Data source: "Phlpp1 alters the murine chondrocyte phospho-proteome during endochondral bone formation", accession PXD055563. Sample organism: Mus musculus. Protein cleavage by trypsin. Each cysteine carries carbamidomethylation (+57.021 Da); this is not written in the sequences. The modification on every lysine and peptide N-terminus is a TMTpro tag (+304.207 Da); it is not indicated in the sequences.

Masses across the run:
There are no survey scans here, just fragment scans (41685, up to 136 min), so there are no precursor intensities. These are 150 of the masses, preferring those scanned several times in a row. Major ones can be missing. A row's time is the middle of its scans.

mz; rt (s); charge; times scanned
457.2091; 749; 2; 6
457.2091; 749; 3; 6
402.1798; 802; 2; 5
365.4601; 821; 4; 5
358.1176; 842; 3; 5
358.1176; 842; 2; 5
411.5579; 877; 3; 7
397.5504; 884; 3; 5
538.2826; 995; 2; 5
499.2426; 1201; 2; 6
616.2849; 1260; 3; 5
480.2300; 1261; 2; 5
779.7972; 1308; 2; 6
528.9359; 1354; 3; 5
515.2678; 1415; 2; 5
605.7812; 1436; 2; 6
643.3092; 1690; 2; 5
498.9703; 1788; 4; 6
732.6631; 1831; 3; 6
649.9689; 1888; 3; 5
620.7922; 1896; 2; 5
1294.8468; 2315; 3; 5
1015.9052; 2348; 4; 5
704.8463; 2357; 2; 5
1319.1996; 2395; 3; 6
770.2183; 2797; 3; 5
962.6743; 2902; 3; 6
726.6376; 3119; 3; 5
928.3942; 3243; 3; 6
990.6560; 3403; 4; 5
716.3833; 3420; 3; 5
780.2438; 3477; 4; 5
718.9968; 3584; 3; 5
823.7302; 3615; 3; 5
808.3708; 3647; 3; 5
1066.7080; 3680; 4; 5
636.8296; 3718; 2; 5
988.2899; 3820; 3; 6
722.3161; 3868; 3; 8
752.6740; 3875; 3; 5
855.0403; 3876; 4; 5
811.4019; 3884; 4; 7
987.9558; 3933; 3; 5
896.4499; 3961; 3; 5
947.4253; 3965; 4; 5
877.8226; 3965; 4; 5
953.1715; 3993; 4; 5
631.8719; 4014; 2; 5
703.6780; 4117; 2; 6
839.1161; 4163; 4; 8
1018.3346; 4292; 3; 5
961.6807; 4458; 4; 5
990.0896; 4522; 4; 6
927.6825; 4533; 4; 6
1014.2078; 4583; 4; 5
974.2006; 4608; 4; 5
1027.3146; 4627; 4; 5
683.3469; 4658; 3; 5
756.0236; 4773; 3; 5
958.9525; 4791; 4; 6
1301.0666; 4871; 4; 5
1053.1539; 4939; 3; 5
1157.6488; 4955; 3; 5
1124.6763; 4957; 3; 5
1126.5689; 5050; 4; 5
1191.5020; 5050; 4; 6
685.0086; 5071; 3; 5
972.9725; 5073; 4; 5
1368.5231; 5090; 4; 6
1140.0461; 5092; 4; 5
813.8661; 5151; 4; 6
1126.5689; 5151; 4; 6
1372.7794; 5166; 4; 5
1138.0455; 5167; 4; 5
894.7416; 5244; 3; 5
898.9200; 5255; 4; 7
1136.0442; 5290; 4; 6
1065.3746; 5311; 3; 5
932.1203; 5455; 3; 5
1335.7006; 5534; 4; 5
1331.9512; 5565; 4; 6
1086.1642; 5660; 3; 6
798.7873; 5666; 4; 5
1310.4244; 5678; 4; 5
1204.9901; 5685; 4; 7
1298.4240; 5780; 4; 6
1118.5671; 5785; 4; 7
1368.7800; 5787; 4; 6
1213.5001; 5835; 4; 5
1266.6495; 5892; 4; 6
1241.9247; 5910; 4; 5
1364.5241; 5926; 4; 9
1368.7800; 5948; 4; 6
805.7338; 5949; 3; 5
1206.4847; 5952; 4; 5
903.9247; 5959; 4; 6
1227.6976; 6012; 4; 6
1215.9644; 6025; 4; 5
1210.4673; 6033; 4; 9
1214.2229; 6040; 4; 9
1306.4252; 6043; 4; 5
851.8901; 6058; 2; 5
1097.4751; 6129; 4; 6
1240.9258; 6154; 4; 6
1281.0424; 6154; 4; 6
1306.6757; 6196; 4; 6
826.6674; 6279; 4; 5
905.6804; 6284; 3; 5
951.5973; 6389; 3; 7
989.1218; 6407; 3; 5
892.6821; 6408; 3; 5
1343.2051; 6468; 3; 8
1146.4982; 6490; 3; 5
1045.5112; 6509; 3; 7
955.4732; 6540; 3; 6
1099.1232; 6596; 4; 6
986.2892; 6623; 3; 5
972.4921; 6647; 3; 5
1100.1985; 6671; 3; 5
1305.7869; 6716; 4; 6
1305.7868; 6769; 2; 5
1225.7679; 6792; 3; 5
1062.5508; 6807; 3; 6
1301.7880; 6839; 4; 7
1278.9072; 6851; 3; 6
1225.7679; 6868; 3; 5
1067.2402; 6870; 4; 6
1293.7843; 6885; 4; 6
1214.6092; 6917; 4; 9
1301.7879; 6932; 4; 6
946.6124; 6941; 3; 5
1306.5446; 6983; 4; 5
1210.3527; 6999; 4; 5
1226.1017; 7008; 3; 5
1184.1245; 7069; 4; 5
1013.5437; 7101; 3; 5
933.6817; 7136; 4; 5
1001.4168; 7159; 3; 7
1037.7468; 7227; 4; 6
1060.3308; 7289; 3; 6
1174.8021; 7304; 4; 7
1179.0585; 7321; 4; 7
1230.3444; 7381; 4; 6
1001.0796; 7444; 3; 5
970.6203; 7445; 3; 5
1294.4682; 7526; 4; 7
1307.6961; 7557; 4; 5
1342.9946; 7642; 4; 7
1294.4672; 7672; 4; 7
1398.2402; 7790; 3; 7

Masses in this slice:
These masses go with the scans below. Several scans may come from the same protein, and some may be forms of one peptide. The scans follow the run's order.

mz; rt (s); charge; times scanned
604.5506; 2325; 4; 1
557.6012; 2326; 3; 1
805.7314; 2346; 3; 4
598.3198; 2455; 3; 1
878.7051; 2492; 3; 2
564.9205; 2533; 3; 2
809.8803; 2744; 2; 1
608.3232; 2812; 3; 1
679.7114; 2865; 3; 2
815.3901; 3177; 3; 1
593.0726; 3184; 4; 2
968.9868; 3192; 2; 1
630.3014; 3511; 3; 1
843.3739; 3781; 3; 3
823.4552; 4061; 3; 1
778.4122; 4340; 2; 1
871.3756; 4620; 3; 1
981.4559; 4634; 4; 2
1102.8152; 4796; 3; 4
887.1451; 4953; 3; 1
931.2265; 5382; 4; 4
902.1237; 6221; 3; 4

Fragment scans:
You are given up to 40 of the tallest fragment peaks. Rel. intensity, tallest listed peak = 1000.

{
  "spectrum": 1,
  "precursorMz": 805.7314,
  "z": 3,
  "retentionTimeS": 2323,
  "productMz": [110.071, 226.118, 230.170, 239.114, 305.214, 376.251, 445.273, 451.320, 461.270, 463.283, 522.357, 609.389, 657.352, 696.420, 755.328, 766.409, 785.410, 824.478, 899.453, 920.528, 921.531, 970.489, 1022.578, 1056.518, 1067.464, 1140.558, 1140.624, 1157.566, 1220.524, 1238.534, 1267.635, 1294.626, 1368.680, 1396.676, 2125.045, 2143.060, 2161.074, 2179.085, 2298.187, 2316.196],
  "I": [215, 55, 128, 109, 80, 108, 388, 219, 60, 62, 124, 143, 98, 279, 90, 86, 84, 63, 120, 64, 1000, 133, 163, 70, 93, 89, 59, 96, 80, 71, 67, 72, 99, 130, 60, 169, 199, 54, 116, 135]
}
Peptide call: AS(ph)PDQNASTHTPQSSAK (confidence 0.99)
From: Clathrin interactor 1 (Clint1, Q5SUH6)
Ions assigned:
451.320: y1
522.357: y2
609.389: y3
696.420: y4
824.478: y5
921.531: y6
461.270: y6++
1022.578: y7
376.251: b1
755.328: b4
445.273: b2-H3PO4
657.352: b4-H3PO4
785.410: b5-H3PO4
899.453: b6-H3PO4
970.489: b7-H3PO4
1238.534: b9-H2O
1396.676: b11-H3PO4
226.118: int. PQ
239.114: int. TH
110.071: H immonium
305.214: whole tag

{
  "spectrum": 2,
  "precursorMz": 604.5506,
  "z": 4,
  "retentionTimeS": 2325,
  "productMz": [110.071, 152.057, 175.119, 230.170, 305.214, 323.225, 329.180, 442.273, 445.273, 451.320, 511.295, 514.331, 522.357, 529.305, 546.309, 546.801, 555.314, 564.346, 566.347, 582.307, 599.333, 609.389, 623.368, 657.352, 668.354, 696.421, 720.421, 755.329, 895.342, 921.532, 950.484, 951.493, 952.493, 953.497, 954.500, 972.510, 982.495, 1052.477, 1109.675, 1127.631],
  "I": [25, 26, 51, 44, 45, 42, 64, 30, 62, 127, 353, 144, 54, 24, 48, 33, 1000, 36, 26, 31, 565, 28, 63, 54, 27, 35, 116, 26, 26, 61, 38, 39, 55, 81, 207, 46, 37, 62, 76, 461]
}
The same neutral mass as scan 1, at another charge and at about the same time. Recurring here: scan 1's b4, y1, y2, y3, y4 and y6.
Peptide call: AS(ph)PDQNASTHTPQSSAK (confidence 0.90)
From: Clathrin interactor 1 (Clint1, Q5SUH6)
Ions assigned:
451.320: y1
522.357: y2
609.389: y3
696.421: y4
921.532: y6
755.329: b4
445.273: b2-H3PO4
657.352: b4-H3PO4
110.071: H immonium
305.214: whole tag

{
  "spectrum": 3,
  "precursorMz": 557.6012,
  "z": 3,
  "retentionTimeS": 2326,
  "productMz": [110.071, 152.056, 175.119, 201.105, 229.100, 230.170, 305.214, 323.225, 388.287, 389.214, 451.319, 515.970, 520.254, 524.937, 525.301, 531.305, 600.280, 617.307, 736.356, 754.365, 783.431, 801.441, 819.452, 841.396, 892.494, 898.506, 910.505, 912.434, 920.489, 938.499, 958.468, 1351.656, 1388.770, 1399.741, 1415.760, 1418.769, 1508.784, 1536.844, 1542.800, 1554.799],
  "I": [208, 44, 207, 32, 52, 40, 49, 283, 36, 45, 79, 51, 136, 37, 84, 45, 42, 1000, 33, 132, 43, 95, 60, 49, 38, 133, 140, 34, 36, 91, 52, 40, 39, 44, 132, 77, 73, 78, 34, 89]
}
Peptide call: S(ph)SLSASHPMVDR (confidence 0.35) or SS(ph)LSASHPMVDR (confidence 0.35) or SSLS(ph)ASHPMVDR (confidence 0.30)
Too few site-determining ions to place the modification firmly.
From: Partitioning defective 3 homolog (Pard3, Q99NH2)
Ions assigned, taking the likeliest candidate:
175.119: y1
389.214: y3
520.254: y4
617.307: y5
754.365: y6
841.396: y7
912.434: y8
600.280: y5-NH3
736.356: y6-H2O
819.452: b6-H3PO4
524.937: precursor-H3PO4+++
201.105: int. PM-CO
229.100: int. PM
110.071: H immonium
305.214: whole tag

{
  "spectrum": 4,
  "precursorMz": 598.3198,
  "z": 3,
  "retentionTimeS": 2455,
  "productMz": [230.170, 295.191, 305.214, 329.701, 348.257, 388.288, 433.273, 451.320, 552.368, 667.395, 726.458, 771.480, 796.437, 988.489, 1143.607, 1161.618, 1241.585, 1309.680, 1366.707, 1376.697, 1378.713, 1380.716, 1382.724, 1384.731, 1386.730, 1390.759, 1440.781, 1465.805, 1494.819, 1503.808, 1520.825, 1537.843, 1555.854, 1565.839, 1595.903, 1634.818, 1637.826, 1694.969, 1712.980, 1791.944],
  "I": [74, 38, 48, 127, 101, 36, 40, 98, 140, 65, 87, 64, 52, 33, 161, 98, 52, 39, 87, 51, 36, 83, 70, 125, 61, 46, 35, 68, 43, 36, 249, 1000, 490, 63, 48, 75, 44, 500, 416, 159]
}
Peptide call: QRS(ph)IQEDTK (confidence 0.99)
From: EH domain-binding protein 1 (Ehbp1, Q69ZW3)
Ions assigned:
451.320: y1
552.368: y2
667.395: y3
796.437: y4
433.273: b1
295.191: b2++
1241.585: b7
329.701: b3-H3PO4++
771.480: b4-H3PO4
1143.607: b7-H3PO4
305.214: whole tag

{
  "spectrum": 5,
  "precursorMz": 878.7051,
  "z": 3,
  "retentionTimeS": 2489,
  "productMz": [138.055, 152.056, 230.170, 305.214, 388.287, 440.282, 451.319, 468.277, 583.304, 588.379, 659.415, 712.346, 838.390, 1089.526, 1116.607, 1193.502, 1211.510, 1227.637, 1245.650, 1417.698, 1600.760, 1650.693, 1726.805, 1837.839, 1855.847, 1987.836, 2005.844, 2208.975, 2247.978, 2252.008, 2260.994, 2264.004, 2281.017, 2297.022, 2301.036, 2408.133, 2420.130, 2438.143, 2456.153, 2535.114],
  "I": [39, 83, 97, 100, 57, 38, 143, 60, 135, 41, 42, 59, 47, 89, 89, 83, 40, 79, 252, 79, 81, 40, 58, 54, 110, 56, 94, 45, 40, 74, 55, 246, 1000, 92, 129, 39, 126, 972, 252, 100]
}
Peptide call: YDEGS(ph)GGS(ph)GDEGRDEAHK (confidence 0.99)
From: ATP-dependent DNA helicase Q5 (Recql5, Q8VID5)
Ions assigned:
451.319: y1
588.379: y2
659.415: y3
1116.607: y7
1245.650: y8
1417.698: y10
468.277: b1
583.304: b2
712.346: b3
1227.637: y8-H2O
1600.760: y13-H3PO4
838.390: b5-H3PO4
440.282: a1
305.214: whole tag

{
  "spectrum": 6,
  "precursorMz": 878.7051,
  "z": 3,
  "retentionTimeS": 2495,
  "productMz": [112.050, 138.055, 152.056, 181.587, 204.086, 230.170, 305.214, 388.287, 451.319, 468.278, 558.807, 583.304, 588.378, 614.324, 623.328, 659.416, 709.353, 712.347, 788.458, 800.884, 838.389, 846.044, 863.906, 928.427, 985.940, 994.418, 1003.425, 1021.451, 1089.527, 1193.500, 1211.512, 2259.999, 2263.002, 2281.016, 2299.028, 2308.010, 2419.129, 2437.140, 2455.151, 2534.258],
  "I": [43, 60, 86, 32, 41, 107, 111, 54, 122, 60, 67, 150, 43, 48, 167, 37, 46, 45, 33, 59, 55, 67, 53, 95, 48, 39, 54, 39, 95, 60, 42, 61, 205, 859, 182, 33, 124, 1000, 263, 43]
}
The same precursor as scan 5 and at about the same time. The peaks in common include that scan's b1, b2, b3, y1, y2 and y3.
Peptide call: YDEGS(ph)GGS(ph)GDEGRDEAHK (confidence 0.99)
From: ATP-dependent DNA helicase Q5 (Recql5, Q8VID5)
Ions assigned:
451.319: y1
588.378: y2
659.416: y3
788.458: y4
558.807: y7++
623.328: y8++
709.353: y10++
468.278: b1
583.304: b2
712.347: b3
614.324: y8-H2O++
800.884: y13-H3PO4++
838.389: b5-H3PO4
846.044: precursor-H3PO4+++
305.214: whole tag

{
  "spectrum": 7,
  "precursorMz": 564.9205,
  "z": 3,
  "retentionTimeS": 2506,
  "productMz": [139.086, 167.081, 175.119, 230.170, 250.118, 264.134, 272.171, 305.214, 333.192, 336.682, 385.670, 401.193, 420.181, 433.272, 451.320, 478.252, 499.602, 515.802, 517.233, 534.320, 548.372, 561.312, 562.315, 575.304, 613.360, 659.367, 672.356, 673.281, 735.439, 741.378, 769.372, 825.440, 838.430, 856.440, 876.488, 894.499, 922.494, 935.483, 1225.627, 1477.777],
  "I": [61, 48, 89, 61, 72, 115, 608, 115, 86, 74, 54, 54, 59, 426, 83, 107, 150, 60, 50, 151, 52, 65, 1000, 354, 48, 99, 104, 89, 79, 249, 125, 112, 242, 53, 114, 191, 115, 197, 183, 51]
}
Peptide call: QEPPS(ph)PPHS(ph)PR (confidence 0.99)
From: Heat shock factor protein 1 (Hsf1, P38532)
Ions assigned:
175.119: y1
272.171: y2
673.281: y5
385.670: y6++
433.272: b1
562.315: b2
659.367: b3
478.252: y4-H3PO4
575.304: y5-H3PO4
672.356: y6-H3PO4
336.682: y6-H3PO4++
420.181: y7-H3PO4++
517.233: y9-H3PO4++
825.440: b5-H3PO4
922.494: b6-H3PO4
534.320: a2
305.214: whole tag

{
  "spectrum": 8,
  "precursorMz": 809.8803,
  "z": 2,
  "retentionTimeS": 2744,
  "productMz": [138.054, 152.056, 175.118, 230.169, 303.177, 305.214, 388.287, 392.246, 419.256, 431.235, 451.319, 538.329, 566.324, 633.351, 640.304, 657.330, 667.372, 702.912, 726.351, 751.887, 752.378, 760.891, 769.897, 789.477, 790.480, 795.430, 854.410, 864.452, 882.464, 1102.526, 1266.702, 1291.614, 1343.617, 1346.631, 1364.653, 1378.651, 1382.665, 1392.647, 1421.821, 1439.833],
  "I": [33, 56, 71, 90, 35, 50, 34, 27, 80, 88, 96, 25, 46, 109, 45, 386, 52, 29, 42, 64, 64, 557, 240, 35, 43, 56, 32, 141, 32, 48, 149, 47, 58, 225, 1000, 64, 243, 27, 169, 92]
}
Peptide call: NFTQS(ph)PEQQR (confidence 0.99)
From: General receptor for phosphoinositides 1-associated scaffold protein (Tamalin, Q9JJA9)
Ions assigned:
175.118: y1
303.177: y2
431.235: y3
657.330: y5
419.256: b1
566.324: b2
667.372: b3
795.430: b4
640.304: y5-NH3
726.351: y6-H3PO4
854.410: y7-H3PO4
1102.526: y9-H3PO4
864.452: b5-H3PO4
538.329: a2
760.891: precursor-H3PO4++
305.214: whole tag

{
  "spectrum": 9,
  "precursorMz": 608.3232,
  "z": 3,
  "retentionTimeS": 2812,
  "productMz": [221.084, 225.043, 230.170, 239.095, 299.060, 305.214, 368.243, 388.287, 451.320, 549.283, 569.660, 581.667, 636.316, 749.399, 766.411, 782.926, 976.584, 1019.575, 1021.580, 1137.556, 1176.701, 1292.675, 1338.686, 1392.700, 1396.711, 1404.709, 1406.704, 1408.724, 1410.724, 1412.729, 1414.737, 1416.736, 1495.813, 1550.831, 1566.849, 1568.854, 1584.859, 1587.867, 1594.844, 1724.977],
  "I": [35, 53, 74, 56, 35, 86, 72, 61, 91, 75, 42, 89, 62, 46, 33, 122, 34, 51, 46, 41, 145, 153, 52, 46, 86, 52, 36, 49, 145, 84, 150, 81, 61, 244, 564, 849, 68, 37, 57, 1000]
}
Peptide call: EDSLTAS(ph)QRK (confidence 0.75) or EDSLT(ph)ASQRK (confidence 0.15)
Too few site-determining ions to place the modification firmly.
From: Small EDRK-rich factor 1 (Serf1, O88892)
Ions assigned, taking the likeliest candidate:
451.320: y1
368.243: y3++
549.283: b2
636.316: b3
749.399: b4
976.584: y6-H3PO4
1176.701: y8-H3PO4
305.214: whole tag

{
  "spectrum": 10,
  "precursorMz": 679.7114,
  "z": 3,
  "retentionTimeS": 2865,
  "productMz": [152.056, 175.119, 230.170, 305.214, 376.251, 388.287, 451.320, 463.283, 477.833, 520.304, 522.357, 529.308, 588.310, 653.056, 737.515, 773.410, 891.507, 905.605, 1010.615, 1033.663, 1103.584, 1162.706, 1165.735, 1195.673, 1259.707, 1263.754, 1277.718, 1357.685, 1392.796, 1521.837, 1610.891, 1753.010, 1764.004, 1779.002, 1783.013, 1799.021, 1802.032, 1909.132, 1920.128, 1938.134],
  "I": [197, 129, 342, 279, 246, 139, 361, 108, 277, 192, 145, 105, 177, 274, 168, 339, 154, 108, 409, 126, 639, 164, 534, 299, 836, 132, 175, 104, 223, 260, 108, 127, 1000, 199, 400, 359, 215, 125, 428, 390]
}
Peptide call: ASGPSS(ph)PDKAK (confidence 0.60) or ASGPS(ph)SPDKAK (confidence 0.35)
Too few site-determining ions to place the modification firmly.
From: Trinucleotide repeat-containing gene 18 protein (Tnrc18, Q80WC3)
Ions assigned, taking the likeliest candidate:
451.320: y1
522.357: y2
477.833: y3++
376.251: b1
463.283: b2
520.304: b3
773.410: b6-H3PO4
305.214: whole tag

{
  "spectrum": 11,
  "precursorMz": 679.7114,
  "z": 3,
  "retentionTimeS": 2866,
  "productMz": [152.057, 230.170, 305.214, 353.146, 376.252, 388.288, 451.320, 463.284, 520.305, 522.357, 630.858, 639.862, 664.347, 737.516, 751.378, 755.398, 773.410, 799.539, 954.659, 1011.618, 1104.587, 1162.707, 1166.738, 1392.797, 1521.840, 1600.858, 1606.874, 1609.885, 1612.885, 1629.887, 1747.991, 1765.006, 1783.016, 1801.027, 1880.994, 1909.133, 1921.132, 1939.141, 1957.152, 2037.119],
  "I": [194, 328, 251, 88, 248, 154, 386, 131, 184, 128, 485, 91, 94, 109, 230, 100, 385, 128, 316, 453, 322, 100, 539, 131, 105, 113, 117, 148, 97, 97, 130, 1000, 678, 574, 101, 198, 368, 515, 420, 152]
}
Peptide call: ASGPSS(ph)PDKAK (confidence 0.85) or ASGPS(ph)SPDKAK (confidence 0.15)
Too few site-determining ions to place the modification firmly.
From: Trinucleotide repeat-containing gene 18 protein (Tnrc18, Q80WC3)
Ions assigned, taking the likeliest candidate:
451.320: y1
522.357: y2
954.659: y3
1166.738: y5
376.252: b1
463.284: b2
520.305: b3
773.410: b6-H3PO4
2037.119: precursor
305.214: whole tag

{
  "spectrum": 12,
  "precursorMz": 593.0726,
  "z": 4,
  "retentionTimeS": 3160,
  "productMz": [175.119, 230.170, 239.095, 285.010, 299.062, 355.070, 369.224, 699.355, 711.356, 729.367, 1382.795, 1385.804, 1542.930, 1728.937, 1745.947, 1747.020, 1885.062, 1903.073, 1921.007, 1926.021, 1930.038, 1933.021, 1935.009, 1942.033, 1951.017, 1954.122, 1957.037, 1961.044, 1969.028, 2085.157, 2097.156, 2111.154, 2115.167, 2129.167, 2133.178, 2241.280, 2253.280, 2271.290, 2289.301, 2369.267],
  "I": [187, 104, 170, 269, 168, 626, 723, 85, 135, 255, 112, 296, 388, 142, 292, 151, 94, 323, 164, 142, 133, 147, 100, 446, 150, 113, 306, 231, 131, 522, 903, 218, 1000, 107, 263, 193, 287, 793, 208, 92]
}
Peptide call: KEKEN(deam)GFS(ph)SPPR (confidence 0.25)
From: DNA topoisomerase 1 (Top1, Q04750), if the peptide is right
Ions assigned:
175.119: y1
369.224: y3
1542.930: b5
1747.020: b7
729.367: y7-H3PO4
1903.073: b9-H3PO4
2097.156: b11-H3PO4
2369.267: precursor

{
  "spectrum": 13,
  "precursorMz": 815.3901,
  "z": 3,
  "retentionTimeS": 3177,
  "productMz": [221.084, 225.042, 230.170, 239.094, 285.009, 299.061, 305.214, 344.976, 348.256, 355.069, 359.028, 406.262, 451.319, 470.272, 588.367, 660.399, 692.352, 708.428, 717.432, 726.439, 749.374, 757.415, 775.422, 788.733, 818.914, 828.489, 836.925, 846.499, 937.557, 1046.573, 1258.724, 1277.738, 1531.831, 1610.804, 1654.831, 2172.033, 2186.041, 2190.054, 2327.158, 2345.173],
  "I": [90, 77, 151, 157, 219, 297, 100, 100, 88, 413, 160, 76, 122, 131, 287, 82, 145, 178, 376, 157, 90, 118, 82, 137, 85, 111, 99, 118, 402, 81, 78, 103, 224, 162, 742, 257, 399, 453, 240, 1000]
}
Peptide call: NTGN(deam)GT(ph)QSSMGSPLTRPTPR (confidence 0.65)
From: CLIP-associating protein 2 (Clasp2, Q8BRT1), if the peptide is right
Ions assigned:
470.272: y4
937.557: y8
692.352: b4
749.374: b5
1654.831: y16-H3PO4
2172.033: b19-H3PO4
305.214: whole tag

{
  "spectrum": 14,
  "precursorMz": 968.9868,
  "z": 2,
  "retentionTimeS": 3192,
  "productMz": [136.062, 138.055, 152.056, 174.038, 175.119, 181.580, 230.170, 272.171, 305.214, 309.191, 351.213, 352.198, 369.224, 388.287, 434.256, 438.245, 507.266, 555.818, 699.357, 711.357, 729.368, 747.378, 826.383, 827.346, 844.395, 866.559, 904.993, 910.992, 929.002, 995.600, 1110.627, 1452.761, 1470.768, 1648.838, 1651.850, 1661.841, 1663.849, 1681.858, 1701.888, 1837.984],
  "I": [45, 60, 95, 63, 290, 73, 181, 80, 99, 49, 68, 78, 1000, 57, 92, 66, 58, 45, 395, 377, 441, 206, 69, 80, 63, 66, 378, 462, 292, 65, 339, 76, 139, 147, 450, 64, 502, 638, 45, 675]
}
Peptide call: EKEN(deam)GFS(ph)SPPR (confidence 0.80)
From: DNA topoisomerase 1 (Top1, Q04750), if the peptide is right
Ions assigned:
175.119: y1
272.171: y2
369.224: y3
827.346: y7
434.256: b1
866.559: b2
995.600: b3
1110.627: b4
351.213: y3-H2O
352.198: y3-NH3
438.245: y4-H2O
729.368: y7-H3PO4
844.395: y8-H3PO4
1470.768: b8-H3PO4
305.214: whole tag

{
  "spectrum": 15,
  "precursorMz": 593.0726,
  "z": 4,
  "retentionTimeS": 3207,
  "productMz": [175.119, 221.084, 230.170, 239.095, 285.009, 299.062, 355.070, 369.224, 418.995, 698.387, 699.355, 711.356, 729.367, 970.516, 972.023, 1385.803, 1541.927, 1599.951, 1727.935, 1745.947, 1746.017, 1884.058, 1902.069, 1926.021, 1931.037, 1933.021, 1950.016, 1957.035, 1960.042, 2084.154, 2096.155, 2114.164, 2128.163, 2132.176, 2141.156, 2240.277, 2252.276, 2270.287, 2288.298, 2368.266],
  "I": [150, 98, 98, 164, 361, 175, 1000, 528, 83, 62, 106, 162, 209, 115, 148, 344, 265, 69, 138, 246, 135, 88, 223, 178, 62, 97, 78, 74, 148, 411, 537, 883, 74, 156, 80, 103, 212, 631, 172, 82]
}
Peptide call: no reliable match

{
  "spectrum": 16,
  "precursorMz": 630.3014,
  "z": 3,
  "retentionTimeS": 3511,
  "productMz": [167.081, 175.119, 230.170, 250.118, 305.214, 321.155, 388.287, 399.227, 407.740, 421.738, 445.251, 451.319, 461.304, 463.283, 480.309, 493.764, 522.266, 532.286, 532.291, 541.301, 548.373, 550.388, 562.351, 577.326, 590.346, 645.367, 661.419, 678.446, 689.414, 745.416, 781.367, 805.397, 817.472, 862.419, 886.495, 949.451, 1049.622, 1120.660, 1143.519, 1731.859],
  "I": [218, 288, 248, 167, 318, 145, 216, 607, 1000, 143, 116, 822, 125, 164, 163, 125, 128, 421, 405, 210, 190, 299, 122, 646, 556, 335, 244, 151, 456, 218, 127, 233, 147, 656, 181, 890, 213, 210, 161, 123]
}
Peptide call: TGNVS(ph)PSGCLSQAAR (confidence 0.99)
From: Tumor necrosis factor alpha-induced protein 3 (Tnfaip3, Q60769)
Ions assigned:
175.119: y1
445.251: y4
532.286: y5
645.367: y6
805.397: y7
862.419: y8
949.451: y9
463.283: b2
577.326: b3
745.416: b5-H3PO4
305.214: whole tag

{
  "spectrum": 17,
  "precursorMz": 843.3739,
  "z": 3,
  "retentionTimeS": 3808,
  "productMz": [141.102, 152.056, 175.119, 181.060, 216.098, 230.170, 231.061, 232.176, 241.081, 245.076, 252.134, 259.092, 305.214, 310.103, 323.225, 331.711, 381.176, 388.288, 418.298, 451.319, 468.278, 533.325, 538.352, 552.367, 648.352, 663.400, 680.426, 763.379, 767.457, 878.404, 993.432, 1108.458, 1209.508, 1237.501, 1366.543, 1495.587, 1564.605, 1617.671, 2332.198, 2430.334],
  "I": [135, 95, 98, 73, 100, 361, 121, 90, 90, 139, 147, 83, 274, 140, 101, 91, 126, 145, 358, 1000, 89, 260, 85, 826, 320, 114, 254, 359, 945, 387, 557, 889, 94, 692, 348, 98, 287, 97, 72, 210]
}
Peptide call: LDDDDDDEEES(ph)VSQTK (confidence 0.98)
From: RNA-binding protein 34 (Rbm34, Q8C5L7)
Ions assigned:
451.319: y1
552.367: y2
680.426: y3
767.457: y4
418.298: b1
533.325: b2
648.352: b3
763.379: b4
878.404: b5
993.432: b6
1108.458: b7
1237.501: b8
1366.543: b9
1495.587: b10
663.400: y3-NH3
331.711: y3-H2O++
468.278: y6-H3PO4++
1564.605: b11-H3PO4
1209.508: a8
216.098: int. SQ
231.061: int. DD
241.081: int. EE-H2O
245.076: int. DE
259.092: int. EE
305.214: whole tag

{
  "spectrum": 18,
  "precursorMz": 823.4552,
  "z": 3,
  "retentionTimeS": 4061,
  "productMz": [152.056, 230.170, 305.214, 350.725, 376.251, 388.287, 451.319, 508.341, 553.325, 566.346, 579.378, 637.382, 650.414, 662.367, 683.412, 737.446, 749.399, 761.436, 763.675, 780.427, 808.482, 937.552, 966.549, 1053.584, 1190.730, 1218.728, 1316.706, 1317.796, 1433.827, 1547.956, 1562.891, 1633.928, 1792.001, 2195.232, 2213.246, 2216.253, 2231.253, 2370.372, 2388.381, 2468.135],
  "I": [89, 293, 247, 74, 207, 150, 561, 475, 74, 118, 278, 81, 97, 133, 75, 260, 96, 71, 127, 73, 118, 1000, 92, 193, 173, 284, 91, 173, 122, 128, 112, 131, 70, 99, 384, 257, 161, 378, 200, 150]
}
Peptide call: APARPAS(ph)PALVSGTASAAGK (confidence 0.99)
From: Specifically androgen-regulated gene protein (Sarg, Q8BI29)
Ions assigned:
451.319: y1
508.341: y2
579.378: y3
650.414: y4
737.446: y5
808.482: y6
966.549: y8
1053.584: y9
1433.827: y13
376.251: b1
350.725: b4++
1316.706: b10
683.412: b4-NH3
937.552: b7-H3PO4
553.325: b9-H3PO4++
1218.728: b10-H3PO4
1317.796: b11-H3PO4
1562.891: b14-H3PO4
1633.928: b15-H3PO4
1792.001: b17-H3PO4
305.214: whole tag

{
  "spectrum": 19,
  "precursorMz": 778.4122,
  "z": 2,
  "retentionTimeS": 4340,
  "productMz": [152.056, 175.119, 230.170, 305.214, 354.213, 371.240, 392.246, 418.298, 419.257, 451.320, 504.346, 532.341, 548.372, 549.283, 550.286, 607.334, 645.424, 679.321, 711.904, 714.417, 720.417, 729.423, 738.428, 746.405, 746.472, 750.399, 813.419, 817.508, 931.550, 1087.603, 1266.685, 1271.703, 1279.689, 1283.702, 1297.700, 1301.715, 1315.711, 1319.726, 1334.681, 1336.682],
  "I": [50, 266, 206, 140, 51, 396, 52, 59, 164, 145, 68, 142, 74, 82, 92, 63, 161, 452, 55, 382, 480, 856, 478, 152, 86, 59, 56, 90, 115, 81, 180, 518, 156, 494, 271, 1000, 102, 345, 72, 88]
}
Peptide call: NLLTANSS(ph)PVR (confidence 0.90) or NLLTANS(ph)SPVR (confidence 0.10)
Too few site-determining ions to place the modification firmly.
From: U3 small nucleolar RNA-associated protein 14 homolog B (Utp14b, Q6EJB6)
Ions assigned, taking the likeliest candidate:
175.119: y1
371.240: y3
419.257: b1
532.341: b2
645.424: b3
746.472: b4
817.508: b5
931.550: b6
354.213: y3-NH3
813.419: y8-H3PO4
1087.603: b8-H3PO4
504.346: a2
729.423: precursor-H3PO4++
305.214: whole tag

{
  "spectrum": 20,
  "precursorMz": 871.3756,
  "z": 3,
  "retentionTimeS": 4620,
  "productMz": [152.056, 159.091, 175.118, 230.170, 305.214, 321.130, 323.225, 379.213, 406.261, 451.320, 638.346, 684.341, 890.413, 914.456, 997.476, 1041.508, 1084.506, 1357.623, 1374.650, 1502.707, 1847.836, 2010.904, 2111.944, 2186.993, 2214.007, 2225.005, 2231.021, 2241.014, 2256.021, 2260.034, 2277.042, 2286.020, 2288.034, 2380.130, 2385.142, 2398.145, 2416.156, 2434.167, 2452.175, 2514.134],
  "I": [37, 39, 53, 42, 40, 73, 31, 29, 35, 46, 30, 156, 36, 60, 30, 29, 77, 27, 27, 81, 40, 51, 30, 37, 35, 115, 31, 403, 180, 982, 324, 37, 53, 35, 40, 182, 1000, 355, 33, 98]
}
Peptide call: TYS(ph)FEQSWSSSRPAS(ph)QSGR (confidence 0.40) or TYS(ph)FEQSWSSSRPASQS(ph)GR (confidence 0.40)
Too few site-determining ions to place the modification firmly.
From: Partitioning defective 3 homolog (Pard3, Q99NH2), if the peptide is right
Ions assigned, taking the likeliest candidate:
175.118: y1
406.261: b1
684.341: y7-H3PO4
1374.650: y13-H3PO4
1502.707: y14-H3PO4
638.346: b3-H3PO4
914.456: b5-H3PO4
159.091: W immonium
305.214: whole tag

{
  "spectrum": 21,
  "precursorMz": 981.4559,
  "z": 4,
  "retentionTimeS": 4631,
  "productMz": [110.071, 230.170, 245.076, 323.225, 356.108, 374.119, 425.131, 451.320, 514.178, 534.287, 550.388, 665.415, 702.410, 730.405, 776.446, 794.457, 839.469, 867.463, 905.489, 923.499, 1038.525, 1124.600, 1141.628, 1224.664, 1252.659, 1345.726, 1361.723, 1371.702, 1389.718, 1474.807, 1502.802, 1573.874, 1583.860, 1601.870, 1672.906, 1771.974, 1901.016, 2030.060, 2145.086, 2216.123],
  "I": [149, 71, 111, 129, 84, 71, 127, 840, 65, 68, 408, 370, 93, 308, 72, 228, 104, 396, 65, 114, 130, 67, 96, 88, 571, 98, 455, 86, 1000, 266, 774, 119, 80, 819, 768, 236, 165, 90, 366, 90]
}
Peptide call: not identified

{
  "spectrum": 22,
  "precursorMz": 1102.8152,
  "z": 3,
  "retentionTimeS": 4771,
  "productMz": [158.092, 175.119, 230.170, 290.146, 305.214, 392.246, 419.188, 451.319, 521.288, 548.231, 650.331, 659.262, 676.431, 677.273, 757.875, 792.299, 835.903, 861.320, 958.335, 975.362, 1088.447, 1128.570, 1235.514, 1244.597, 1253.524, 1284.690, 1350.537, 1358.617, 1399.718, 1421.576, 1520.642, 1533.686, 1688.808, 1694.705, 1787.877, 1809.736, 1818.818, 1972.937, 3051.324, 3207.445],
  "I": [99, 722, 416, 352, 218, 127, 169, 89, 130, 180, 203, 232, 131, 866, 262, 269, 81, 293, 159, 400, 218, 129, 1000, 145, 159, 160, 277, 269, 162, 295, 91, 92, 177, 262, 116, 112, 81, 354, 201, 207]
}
Peptide call: SEESKDDDSSVADFLNS(ph)DEEEDR (confidence 0.99)
From: Zinc finger HIT domain-containing protein 3 (Znhit3, Q9CQK1)
Ions assigned:
175.119: y1
290.146: y2
419.188: y3
548.231: y4
677.273: y5
792.299: y6
392.246: b1
521.288: b2
650.331: b3
1284.690: b6
1399.718: b7
757.875: b8++
1688.808: b10
1787.877: b11
158.092: y1-NH3
659.262: y5-H2O
861.320: y7-H3PO4
975.362: y8-H3PO4
1088.447: y9-H3PO4
1235.514: y10-H3PO4
1350.537: y11-H3PO4
1421.576: y12-H3PO4
1520.642: y13-H3PO4
1694.705: y15-H3PO4
1809.736: y16-H3PO4
835.903: b10-H2O++
305.214: whole tag

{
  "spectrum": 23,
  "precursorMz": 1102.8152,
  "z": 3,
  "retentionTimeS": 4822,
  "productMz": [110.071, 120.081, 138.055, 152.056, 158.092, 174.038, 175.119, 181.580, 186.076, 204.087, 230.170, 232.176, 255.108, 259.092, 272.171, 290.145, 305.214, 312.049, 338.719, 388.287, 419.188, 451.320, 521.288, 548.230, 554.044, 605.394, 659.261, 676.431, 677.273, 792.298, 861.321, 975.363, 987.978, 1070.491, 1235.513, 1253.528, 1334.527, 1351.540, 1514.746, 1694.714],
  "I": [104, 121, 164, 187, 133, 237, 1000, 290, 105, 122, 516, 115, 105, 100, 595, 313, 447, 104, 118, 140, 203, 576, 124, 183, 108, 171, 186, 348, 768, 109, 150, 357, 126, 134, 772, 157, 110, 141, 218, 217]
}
The same precursor as scan 22. The peaks in common include that scan's b2, y1, y2, y3, y4, y5 and y6.
Peptide call: SEESKDDDSSVADFLNS(ph)DEEEDR (confidence 0.98)
From: Zinc finger HIT domain-containing protein 3 (Znhit3, Q9CQK1)
Ions assigned:
175.119: y1
290.145: y2
419.188: y3
548.230: y4
677.273: y5
792.298: y6
521.288: b2
1514.746: b8
158.092: y1-NH3
659.261: y5-H2O
861.321: y7-H3PO4
975.363: y8-H3PO4
1235.513: y10-H3PO4
1694.714: y15-H3PO4
259.092: int. EE
120.081: F immonium
305.214: whole tag

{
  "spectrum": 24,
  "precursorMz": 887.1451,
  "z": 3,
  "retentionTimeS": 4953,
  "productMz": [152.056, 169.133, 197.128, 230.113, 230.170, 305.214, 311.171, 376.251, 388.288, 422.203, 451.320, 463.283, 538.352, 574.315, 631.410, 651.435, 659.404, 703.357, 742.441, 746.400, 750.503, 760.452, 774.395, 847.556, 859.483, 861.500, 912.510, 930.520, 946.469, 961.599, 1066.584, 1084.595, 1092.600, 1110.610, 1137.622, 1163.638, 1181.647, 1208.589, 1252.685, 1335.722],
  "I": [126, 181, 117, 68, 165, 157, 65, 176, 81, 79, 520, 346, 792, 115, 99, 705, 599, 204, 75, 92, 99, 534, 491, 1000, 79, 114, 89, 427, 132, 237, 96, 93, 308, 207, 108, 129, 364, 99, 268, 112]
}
Peptide call: ASPVTTS(ph)PTAATTQNPVLSK (confidence 0.98)
From: Ligand-dependent corepressor (Lcor, Q6ZPI3)
Ions assigned:
451.320: y1
538.352: y2
651.435: y3
750.503: y4
847.556: y5
961.599: y6
376.251: b1
463.283: b2
659.404: b4
760.452: b5
861.500: b6
742.441: b5-H2O
930.520: b7-H3PO4
1208.589: b9-H2O
631.410: a4
169.133: int. PV-CO
197.128: int. PV
230.113: int. TQ
311.171: int. NPV
305.214: whole tag

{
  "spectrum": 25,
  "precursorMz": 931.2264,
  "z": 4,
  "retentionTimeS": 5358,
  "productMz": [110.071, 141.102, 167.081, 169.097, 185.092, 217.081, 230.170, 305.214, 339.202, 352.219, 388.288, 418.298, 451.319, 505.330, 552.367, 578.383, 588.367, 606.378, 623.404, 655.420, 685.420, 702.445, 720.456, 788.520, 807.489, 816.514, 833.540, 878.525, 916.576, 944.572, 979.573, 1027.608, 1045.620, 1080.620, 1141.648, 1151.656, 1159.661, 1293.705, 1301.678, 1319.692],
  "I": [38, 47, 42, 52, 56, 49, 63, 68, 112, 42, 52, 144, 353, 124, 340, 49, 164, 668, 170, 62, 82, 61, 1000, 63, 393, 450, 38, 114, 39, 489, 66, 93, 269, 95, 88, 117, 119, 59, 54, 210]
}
Peptide call: LSTPLQTNCTASESVVQS(ph)PSVATTASPATK (confidence 0.55) or LSTPLQTNCTAS(ph)ESVVQSPSVATTASPATK (confidence 0.15) or LSTPLQTNCTASES(ph)VVQSPSVATTASPATK (confidence 0.15) or LSTPLQTNCTASESVVQSPS(ph)VATTASPATK (confidence 0.10)
Too few site-determining ions to place the modification firmly.
From: Aminoacyl tRNA synthase complex-interacting multifunctional protein 1 (Aimp1, P31230)
Ions assigned, taking the likeliest candidate:
451.319: y1
552.367: y2
623.404: y3
720.456: y4
807.489: y5
878.525: y6
979.573: y7
1080.620: y8
1151.656: y9
418.298: b1
505.330: b2
606.378: b3
816.514: b5
944.572: b6
1045.620: b7
1159.661: b8
1319.692: b9
702.445: y4-H2O
352.219: y4-NH3++
588.367: b3-H2O
685.420: b4-H2O
1027.608: b7-H2O
1141.648: b8-H2O
1301.678: b9-H2O
578.383: a3
788.520: a5
916.576: a6
141.102: int. PA-CO
167.081: int. PS-H2O
169.097: int. PA
185.092: int. PS
217.081: int. SE
339.202: int. PLQ
305.214: whole tag

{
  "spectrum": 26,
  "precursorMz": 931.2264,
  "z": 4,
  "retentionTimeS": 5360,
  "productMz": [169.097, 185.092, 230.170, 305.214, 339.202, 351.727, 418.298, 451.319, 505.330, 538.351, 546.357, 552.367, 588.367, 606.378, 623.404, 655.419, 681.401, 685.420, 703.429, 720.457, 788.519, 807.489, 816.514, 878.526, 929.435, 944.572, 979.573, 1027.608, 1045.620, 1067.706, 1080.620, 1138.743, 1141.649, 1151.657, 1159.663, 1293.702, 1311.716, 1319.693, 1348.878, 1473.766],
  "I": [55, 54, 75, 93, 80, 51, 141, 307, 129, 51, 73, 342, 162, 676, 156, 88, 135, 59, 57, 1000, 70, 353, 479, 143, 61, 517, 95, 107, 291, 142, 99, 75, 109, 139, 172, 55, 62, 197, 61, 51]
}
Peptide call: LSTPLQTNCTASESVVQS(ph)PSVATTASPATK (confidence 0.55) or LSTPLQTNCTASES(ph)VVQSPSVATTASPATK (confidence 0.15) or LSTPLQTNCTASESVVQSPS(ph)VATTASPATK (confidence 0.10) or LSTPLQTNCTAS(ph)ESVVQSPSVATTASPATK (confidence 0.10)
Too few site-determining ions to place the modification firmly.
From: Aminoacyl tRNA synthase complex-interacting multifunctional protein 1 (Aimp1, P31230)
Ions assigned, taking the likeliest candidate:
451.319: y1
552.367: y2
623.404: y3
720.457: y4
807.489: y5
878.526: y6
979.573: y7
1080.620: y8
1151.657: y9
418.298: b1
505.330: b2
606.378: b3
703.429: b4
816.514: b5
944.572: b6
1045.620: b7
1159.663: b8
1319.693: b9
351.727: y4-H2O++
588.367: b3-H2O
685.420: b4-H2O
1027.608: b7-H2O
1141.649: b8-H2O
1473.766: b11-H2O
788.519: a5
169.097: int. PA
185.092: int. PS
339.202: int. PLQ
305.214: whole tag

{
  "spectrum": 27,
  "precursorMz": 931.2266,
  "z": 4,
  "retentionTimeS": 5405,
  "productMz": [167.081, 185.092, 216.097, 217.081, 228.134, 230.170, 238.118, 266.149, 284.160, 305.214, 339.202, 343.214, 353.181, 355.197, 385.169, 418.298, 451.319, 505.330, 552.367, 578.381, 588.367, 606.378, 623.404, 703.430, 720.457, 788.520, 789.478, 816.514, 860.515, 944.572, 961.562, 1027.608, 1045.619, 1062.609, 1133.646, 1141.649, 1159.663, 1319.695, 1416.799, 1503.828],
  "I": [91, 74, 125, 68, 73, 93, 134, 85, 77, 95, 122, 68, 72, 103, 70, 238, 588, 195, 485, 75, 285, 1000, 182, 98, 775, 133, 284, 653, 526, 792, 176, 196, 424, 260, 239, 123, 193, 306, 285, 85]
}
Peptide call: LSTPLQTNCTASESVVQSPSVATTAS(ph)PATK (confidence 0.99)
From: Aminoacyl tRNA synthase complex-interacting multifunctional protein 1 (Aimp1, P31230)
Ions assigned:
451.319: y1
552.367: y2
623.404: y3
720.457: y4
418.298: b1
505.330: b2
606.378: b3
703.430: b4
816.514: b5
944.572: b6
1045.619: b7
1159.663: b8
1319.695: b9
789.478: y5-H3PO4
860.515: y6-H3PO4
961.562: y7-H3PO4
1062.609: y8-H3PO4
1133.646: y9-H3PO4
1416.799: y12-H3PO4
1503.828: y13-H3PO4
588.367: b3-H2O
1027.608: b7-H2O
1141.649: b8-H2O
578.381: a3
788.520: a5
167.081: int. SP-H2O
185.092: int. SP
216.097: int. TN
217.081: int. SE
228.134: int. VQ
266.149: int. PSV-H2O
284.160: int. PSV
339.202: int. PLQ
355.197: int. PSVA
305.214: whole tag

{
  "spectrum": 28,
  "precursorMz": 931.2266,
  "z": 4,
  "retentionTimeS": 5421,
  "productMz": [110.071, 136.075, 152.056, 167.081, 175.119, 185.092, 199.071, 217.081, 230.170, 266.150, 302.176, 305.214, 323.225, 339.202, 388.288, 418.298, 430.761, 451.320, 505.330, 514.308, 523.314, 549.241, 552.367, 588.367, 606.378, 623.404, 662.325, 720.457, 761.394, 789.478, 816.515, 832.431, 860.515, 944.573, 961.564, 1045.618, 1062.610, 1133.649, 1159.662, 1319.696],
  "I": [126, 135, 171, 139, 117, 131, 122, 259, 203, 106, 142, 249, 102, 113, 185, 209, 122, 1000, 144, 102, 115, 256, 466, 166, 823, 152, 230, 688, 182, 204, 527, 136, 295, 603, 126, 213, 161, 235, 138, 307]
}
Same precursor as scan 27 and at about the same time. The peaks in common include that scan's b6, b7, b8, b9, y1, y2, y3 and y4.
Peptide call: LSTPLQTNCTASESVVQSPSVATTAS(ph)PATK (confidence 0.99)
From: Aminoacyl tRNA synthase complex-interacting multifunctional protein 1 (Aimp1, P31230)
Ions assigned:
451.320: y1
552.367: y2
623.404: y3
720.457: y4
418.298: b1
505.330: b2
606.378: b3
816.515: b5
944.573: b6
1045.618: b7
1159.662: b8
1319.696: b9
789.478: y5-H3PO4
860.515: y6-H3PO4
430.761: y6-H3PO4++
961.564: y7-H3PO4
1062.610: y8-H3PO4
1133.649: y9-H3PO4
588.367: b3-H2O
167.081: int. SP-H2O
185.092: int. SP
199.071: int. SE-H2O
217.081: int. SE
339.202: int. PLQ
305.214: whole tag

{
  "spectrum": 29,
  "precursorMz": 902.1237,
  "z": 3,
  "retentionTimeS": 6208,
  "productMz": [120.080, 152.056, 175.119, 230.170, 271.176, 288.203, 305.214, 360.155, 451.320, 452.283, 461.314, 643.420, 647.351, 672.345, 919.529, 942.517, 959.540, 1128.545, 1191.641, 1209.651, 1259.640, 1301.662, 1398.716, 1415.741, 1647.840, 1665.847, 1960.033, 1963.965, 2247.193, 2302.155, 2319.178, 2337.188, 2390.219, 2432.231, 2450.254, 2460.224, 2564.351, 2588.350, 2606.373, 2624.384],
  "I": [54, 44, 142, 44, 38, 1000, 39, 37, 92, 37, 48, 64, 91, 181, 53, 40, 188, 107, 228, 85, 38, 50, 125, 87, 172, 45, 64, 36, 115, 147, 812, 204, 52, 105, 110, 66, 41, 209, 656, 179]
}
Peptide call: RLS(ph)FEASNPPFDVGRPFDLR (confidence 0.90)
From: Transmembrane protein 131 (Tmem131, O70472)
Ions assigned:
175.119: y1
288.203: y2
647.351: y5
959.540: y8
1415.741: y12
1963.965: y17
461.314: b1
271.176: y2-NH3
942.517: y8-NH3
1301.662: y11-NH3
1398.716: y12-NH3
643.420: b3-H3PO4
919.529: b5-H3PO4
1191.641: b8-H3PO4
1647.840: b12-H3PO4
1960.033: b15-H3PO4
2319.178: b18-H3PO4
360.155: int. PFD
672.345: int. PFDVGR
120.080: F immonium
305.214: whole tag

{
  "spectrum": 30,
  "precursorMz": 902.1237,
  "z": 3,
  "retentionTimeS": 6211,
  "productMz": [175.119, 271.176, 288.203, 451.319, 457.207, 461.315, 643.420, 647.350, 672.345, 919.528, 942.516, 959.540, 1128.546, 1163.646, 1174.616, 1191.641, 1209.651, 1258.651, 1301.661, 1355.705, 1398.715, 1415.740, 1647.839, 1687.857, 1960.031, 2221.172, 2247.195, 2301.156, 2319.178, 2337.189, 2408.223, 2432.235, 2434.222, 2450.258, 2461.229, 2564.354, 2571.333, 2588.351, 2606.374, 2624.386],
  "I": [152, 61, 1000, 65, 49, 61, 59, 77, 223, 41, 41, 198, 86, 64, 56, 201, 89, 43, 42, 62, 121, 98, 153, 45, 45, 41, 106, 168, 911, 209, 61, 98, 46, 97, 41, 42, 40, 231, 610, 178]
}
Same precursor as scan 29 and at about the same time. The peaks in common include scan 29's b1, y1, y2, y5, y8 and y12.
Peptide call: RLS(ph)FEASNPPFDVGRPFDLR (confidence 0.90)
From: Transmembrane protein 131 (Tmem131, O70472)
Ions assigned:
175.119: y1
288.203: y2
647.350: y5
959.540: y8
1415.740: y12
1687.857: y15
461.315: b1
271.176: y2-NH3
942.516: y8-NH3
1301.661: y11-NH3
1398.715: y12-NH3
643.420: b3-H3PO4
919.528: b5-H3PO4
1191.641: b8-H3PO4
1647.839: b12-H3PO4
1960.031: b15-H3PO4
2319.178: b18-H3PO4
457.207: int. PPFD
672.345: int. PFDVGR

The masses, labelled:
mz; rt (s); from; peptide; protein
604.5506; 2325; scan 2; AS(ph)PDQNASTHTPQSSAK; Clint1
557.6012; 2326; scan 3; S(ph)SLSASHPMVDR (site uncertain); Pard3
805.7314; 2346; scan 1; AS(ph)PDQNASTHTPQSSAK; Clint1
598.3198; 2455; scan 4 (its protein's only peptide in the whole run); QRS(ph)IQEDTK; Ehbp1 (rests on one peptide)
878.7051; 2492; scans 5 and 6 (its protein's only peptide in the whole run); YDEGS(ph)GGS(ph)GDEGRDEAHK; Recql5 (rests on one peptide)
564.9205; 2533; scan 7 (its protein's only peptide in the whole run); QEPPS(ph)PPHS(ph)PR; Hsf1 (rests on one peptide)
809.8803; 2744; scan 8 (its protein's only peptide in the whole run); NFTQS(ph)PEQQR; Tamalin (rests on one peptide)
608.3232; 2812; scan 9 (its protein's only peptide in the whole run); EDSLTAS(ph)QRK (site uncertain); Serf1 (rests on one peptide)
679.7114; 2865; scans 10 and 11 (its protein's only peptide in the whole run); ASGPSS(ph)PDKAK (site uncertain); Tnrc18 (rests on one peptide)
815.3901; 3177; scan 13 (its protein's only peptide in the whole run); NTGN(deam)GT(ph)QSSMGSPLTRPTPR (uncertain); Clasp2, if the peptide is right (rests on one peptide)
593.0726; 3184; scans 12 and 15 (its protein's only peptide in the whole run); KEKEN(deam)GFS(ph)SPPR (only a guess); Top1, if the peptide is right (rests on one peptide)
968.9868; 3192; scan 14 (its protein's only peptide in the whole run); EKEN(deam)GFS(ph)SPPR (uncertain); Top1, if the peptide is right (rests on one peptide)
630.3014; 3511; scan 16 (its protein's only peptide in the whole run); TGNVS(ph)PSGCLSQAAR; Tnfaip3 (rests on one peptide)
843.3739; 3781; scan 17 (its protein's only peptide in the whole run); LDDDDDDEEES(ph)VSQTK; Rbm34 (rests on one peptide)
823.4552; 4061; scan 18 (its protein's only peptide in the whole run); APARPAS(ph)PALVSGTASAAGK; Sarg (rests on one peptide)
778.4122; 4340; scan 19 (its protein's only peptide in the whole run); NLLTANSS(ph)PVR (site uncertain); Utp14b (rests on one peptide)
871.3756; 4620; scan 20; TYS(ph)FEQSWSSSRPAS(ph)QSGR (only a guess); Pard3, if the peptide is right
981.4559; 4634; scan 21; unknown; -
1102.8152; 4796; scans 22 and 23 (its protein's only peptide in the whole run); SEESKDDDSSVADFLNS(ph)DEEEDR; Znhit3 (rests on one peptide)
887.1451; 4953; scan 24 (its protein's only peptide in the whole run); ASPVTTS(ph)PTAATTQNPVLSK; Lcor (rests on one peptide)
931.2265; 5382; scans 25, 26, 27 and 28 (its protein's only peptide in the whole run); LSTPLQTNCTASESVVQSPSVATTAS(ph)PATK; Aimp1 (rests on one peptide)
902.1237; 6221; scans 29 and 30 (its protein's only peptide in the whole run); RLS(ph)FEASNPPFDVGRPFDLR; Tmem131 (rests on one peptide)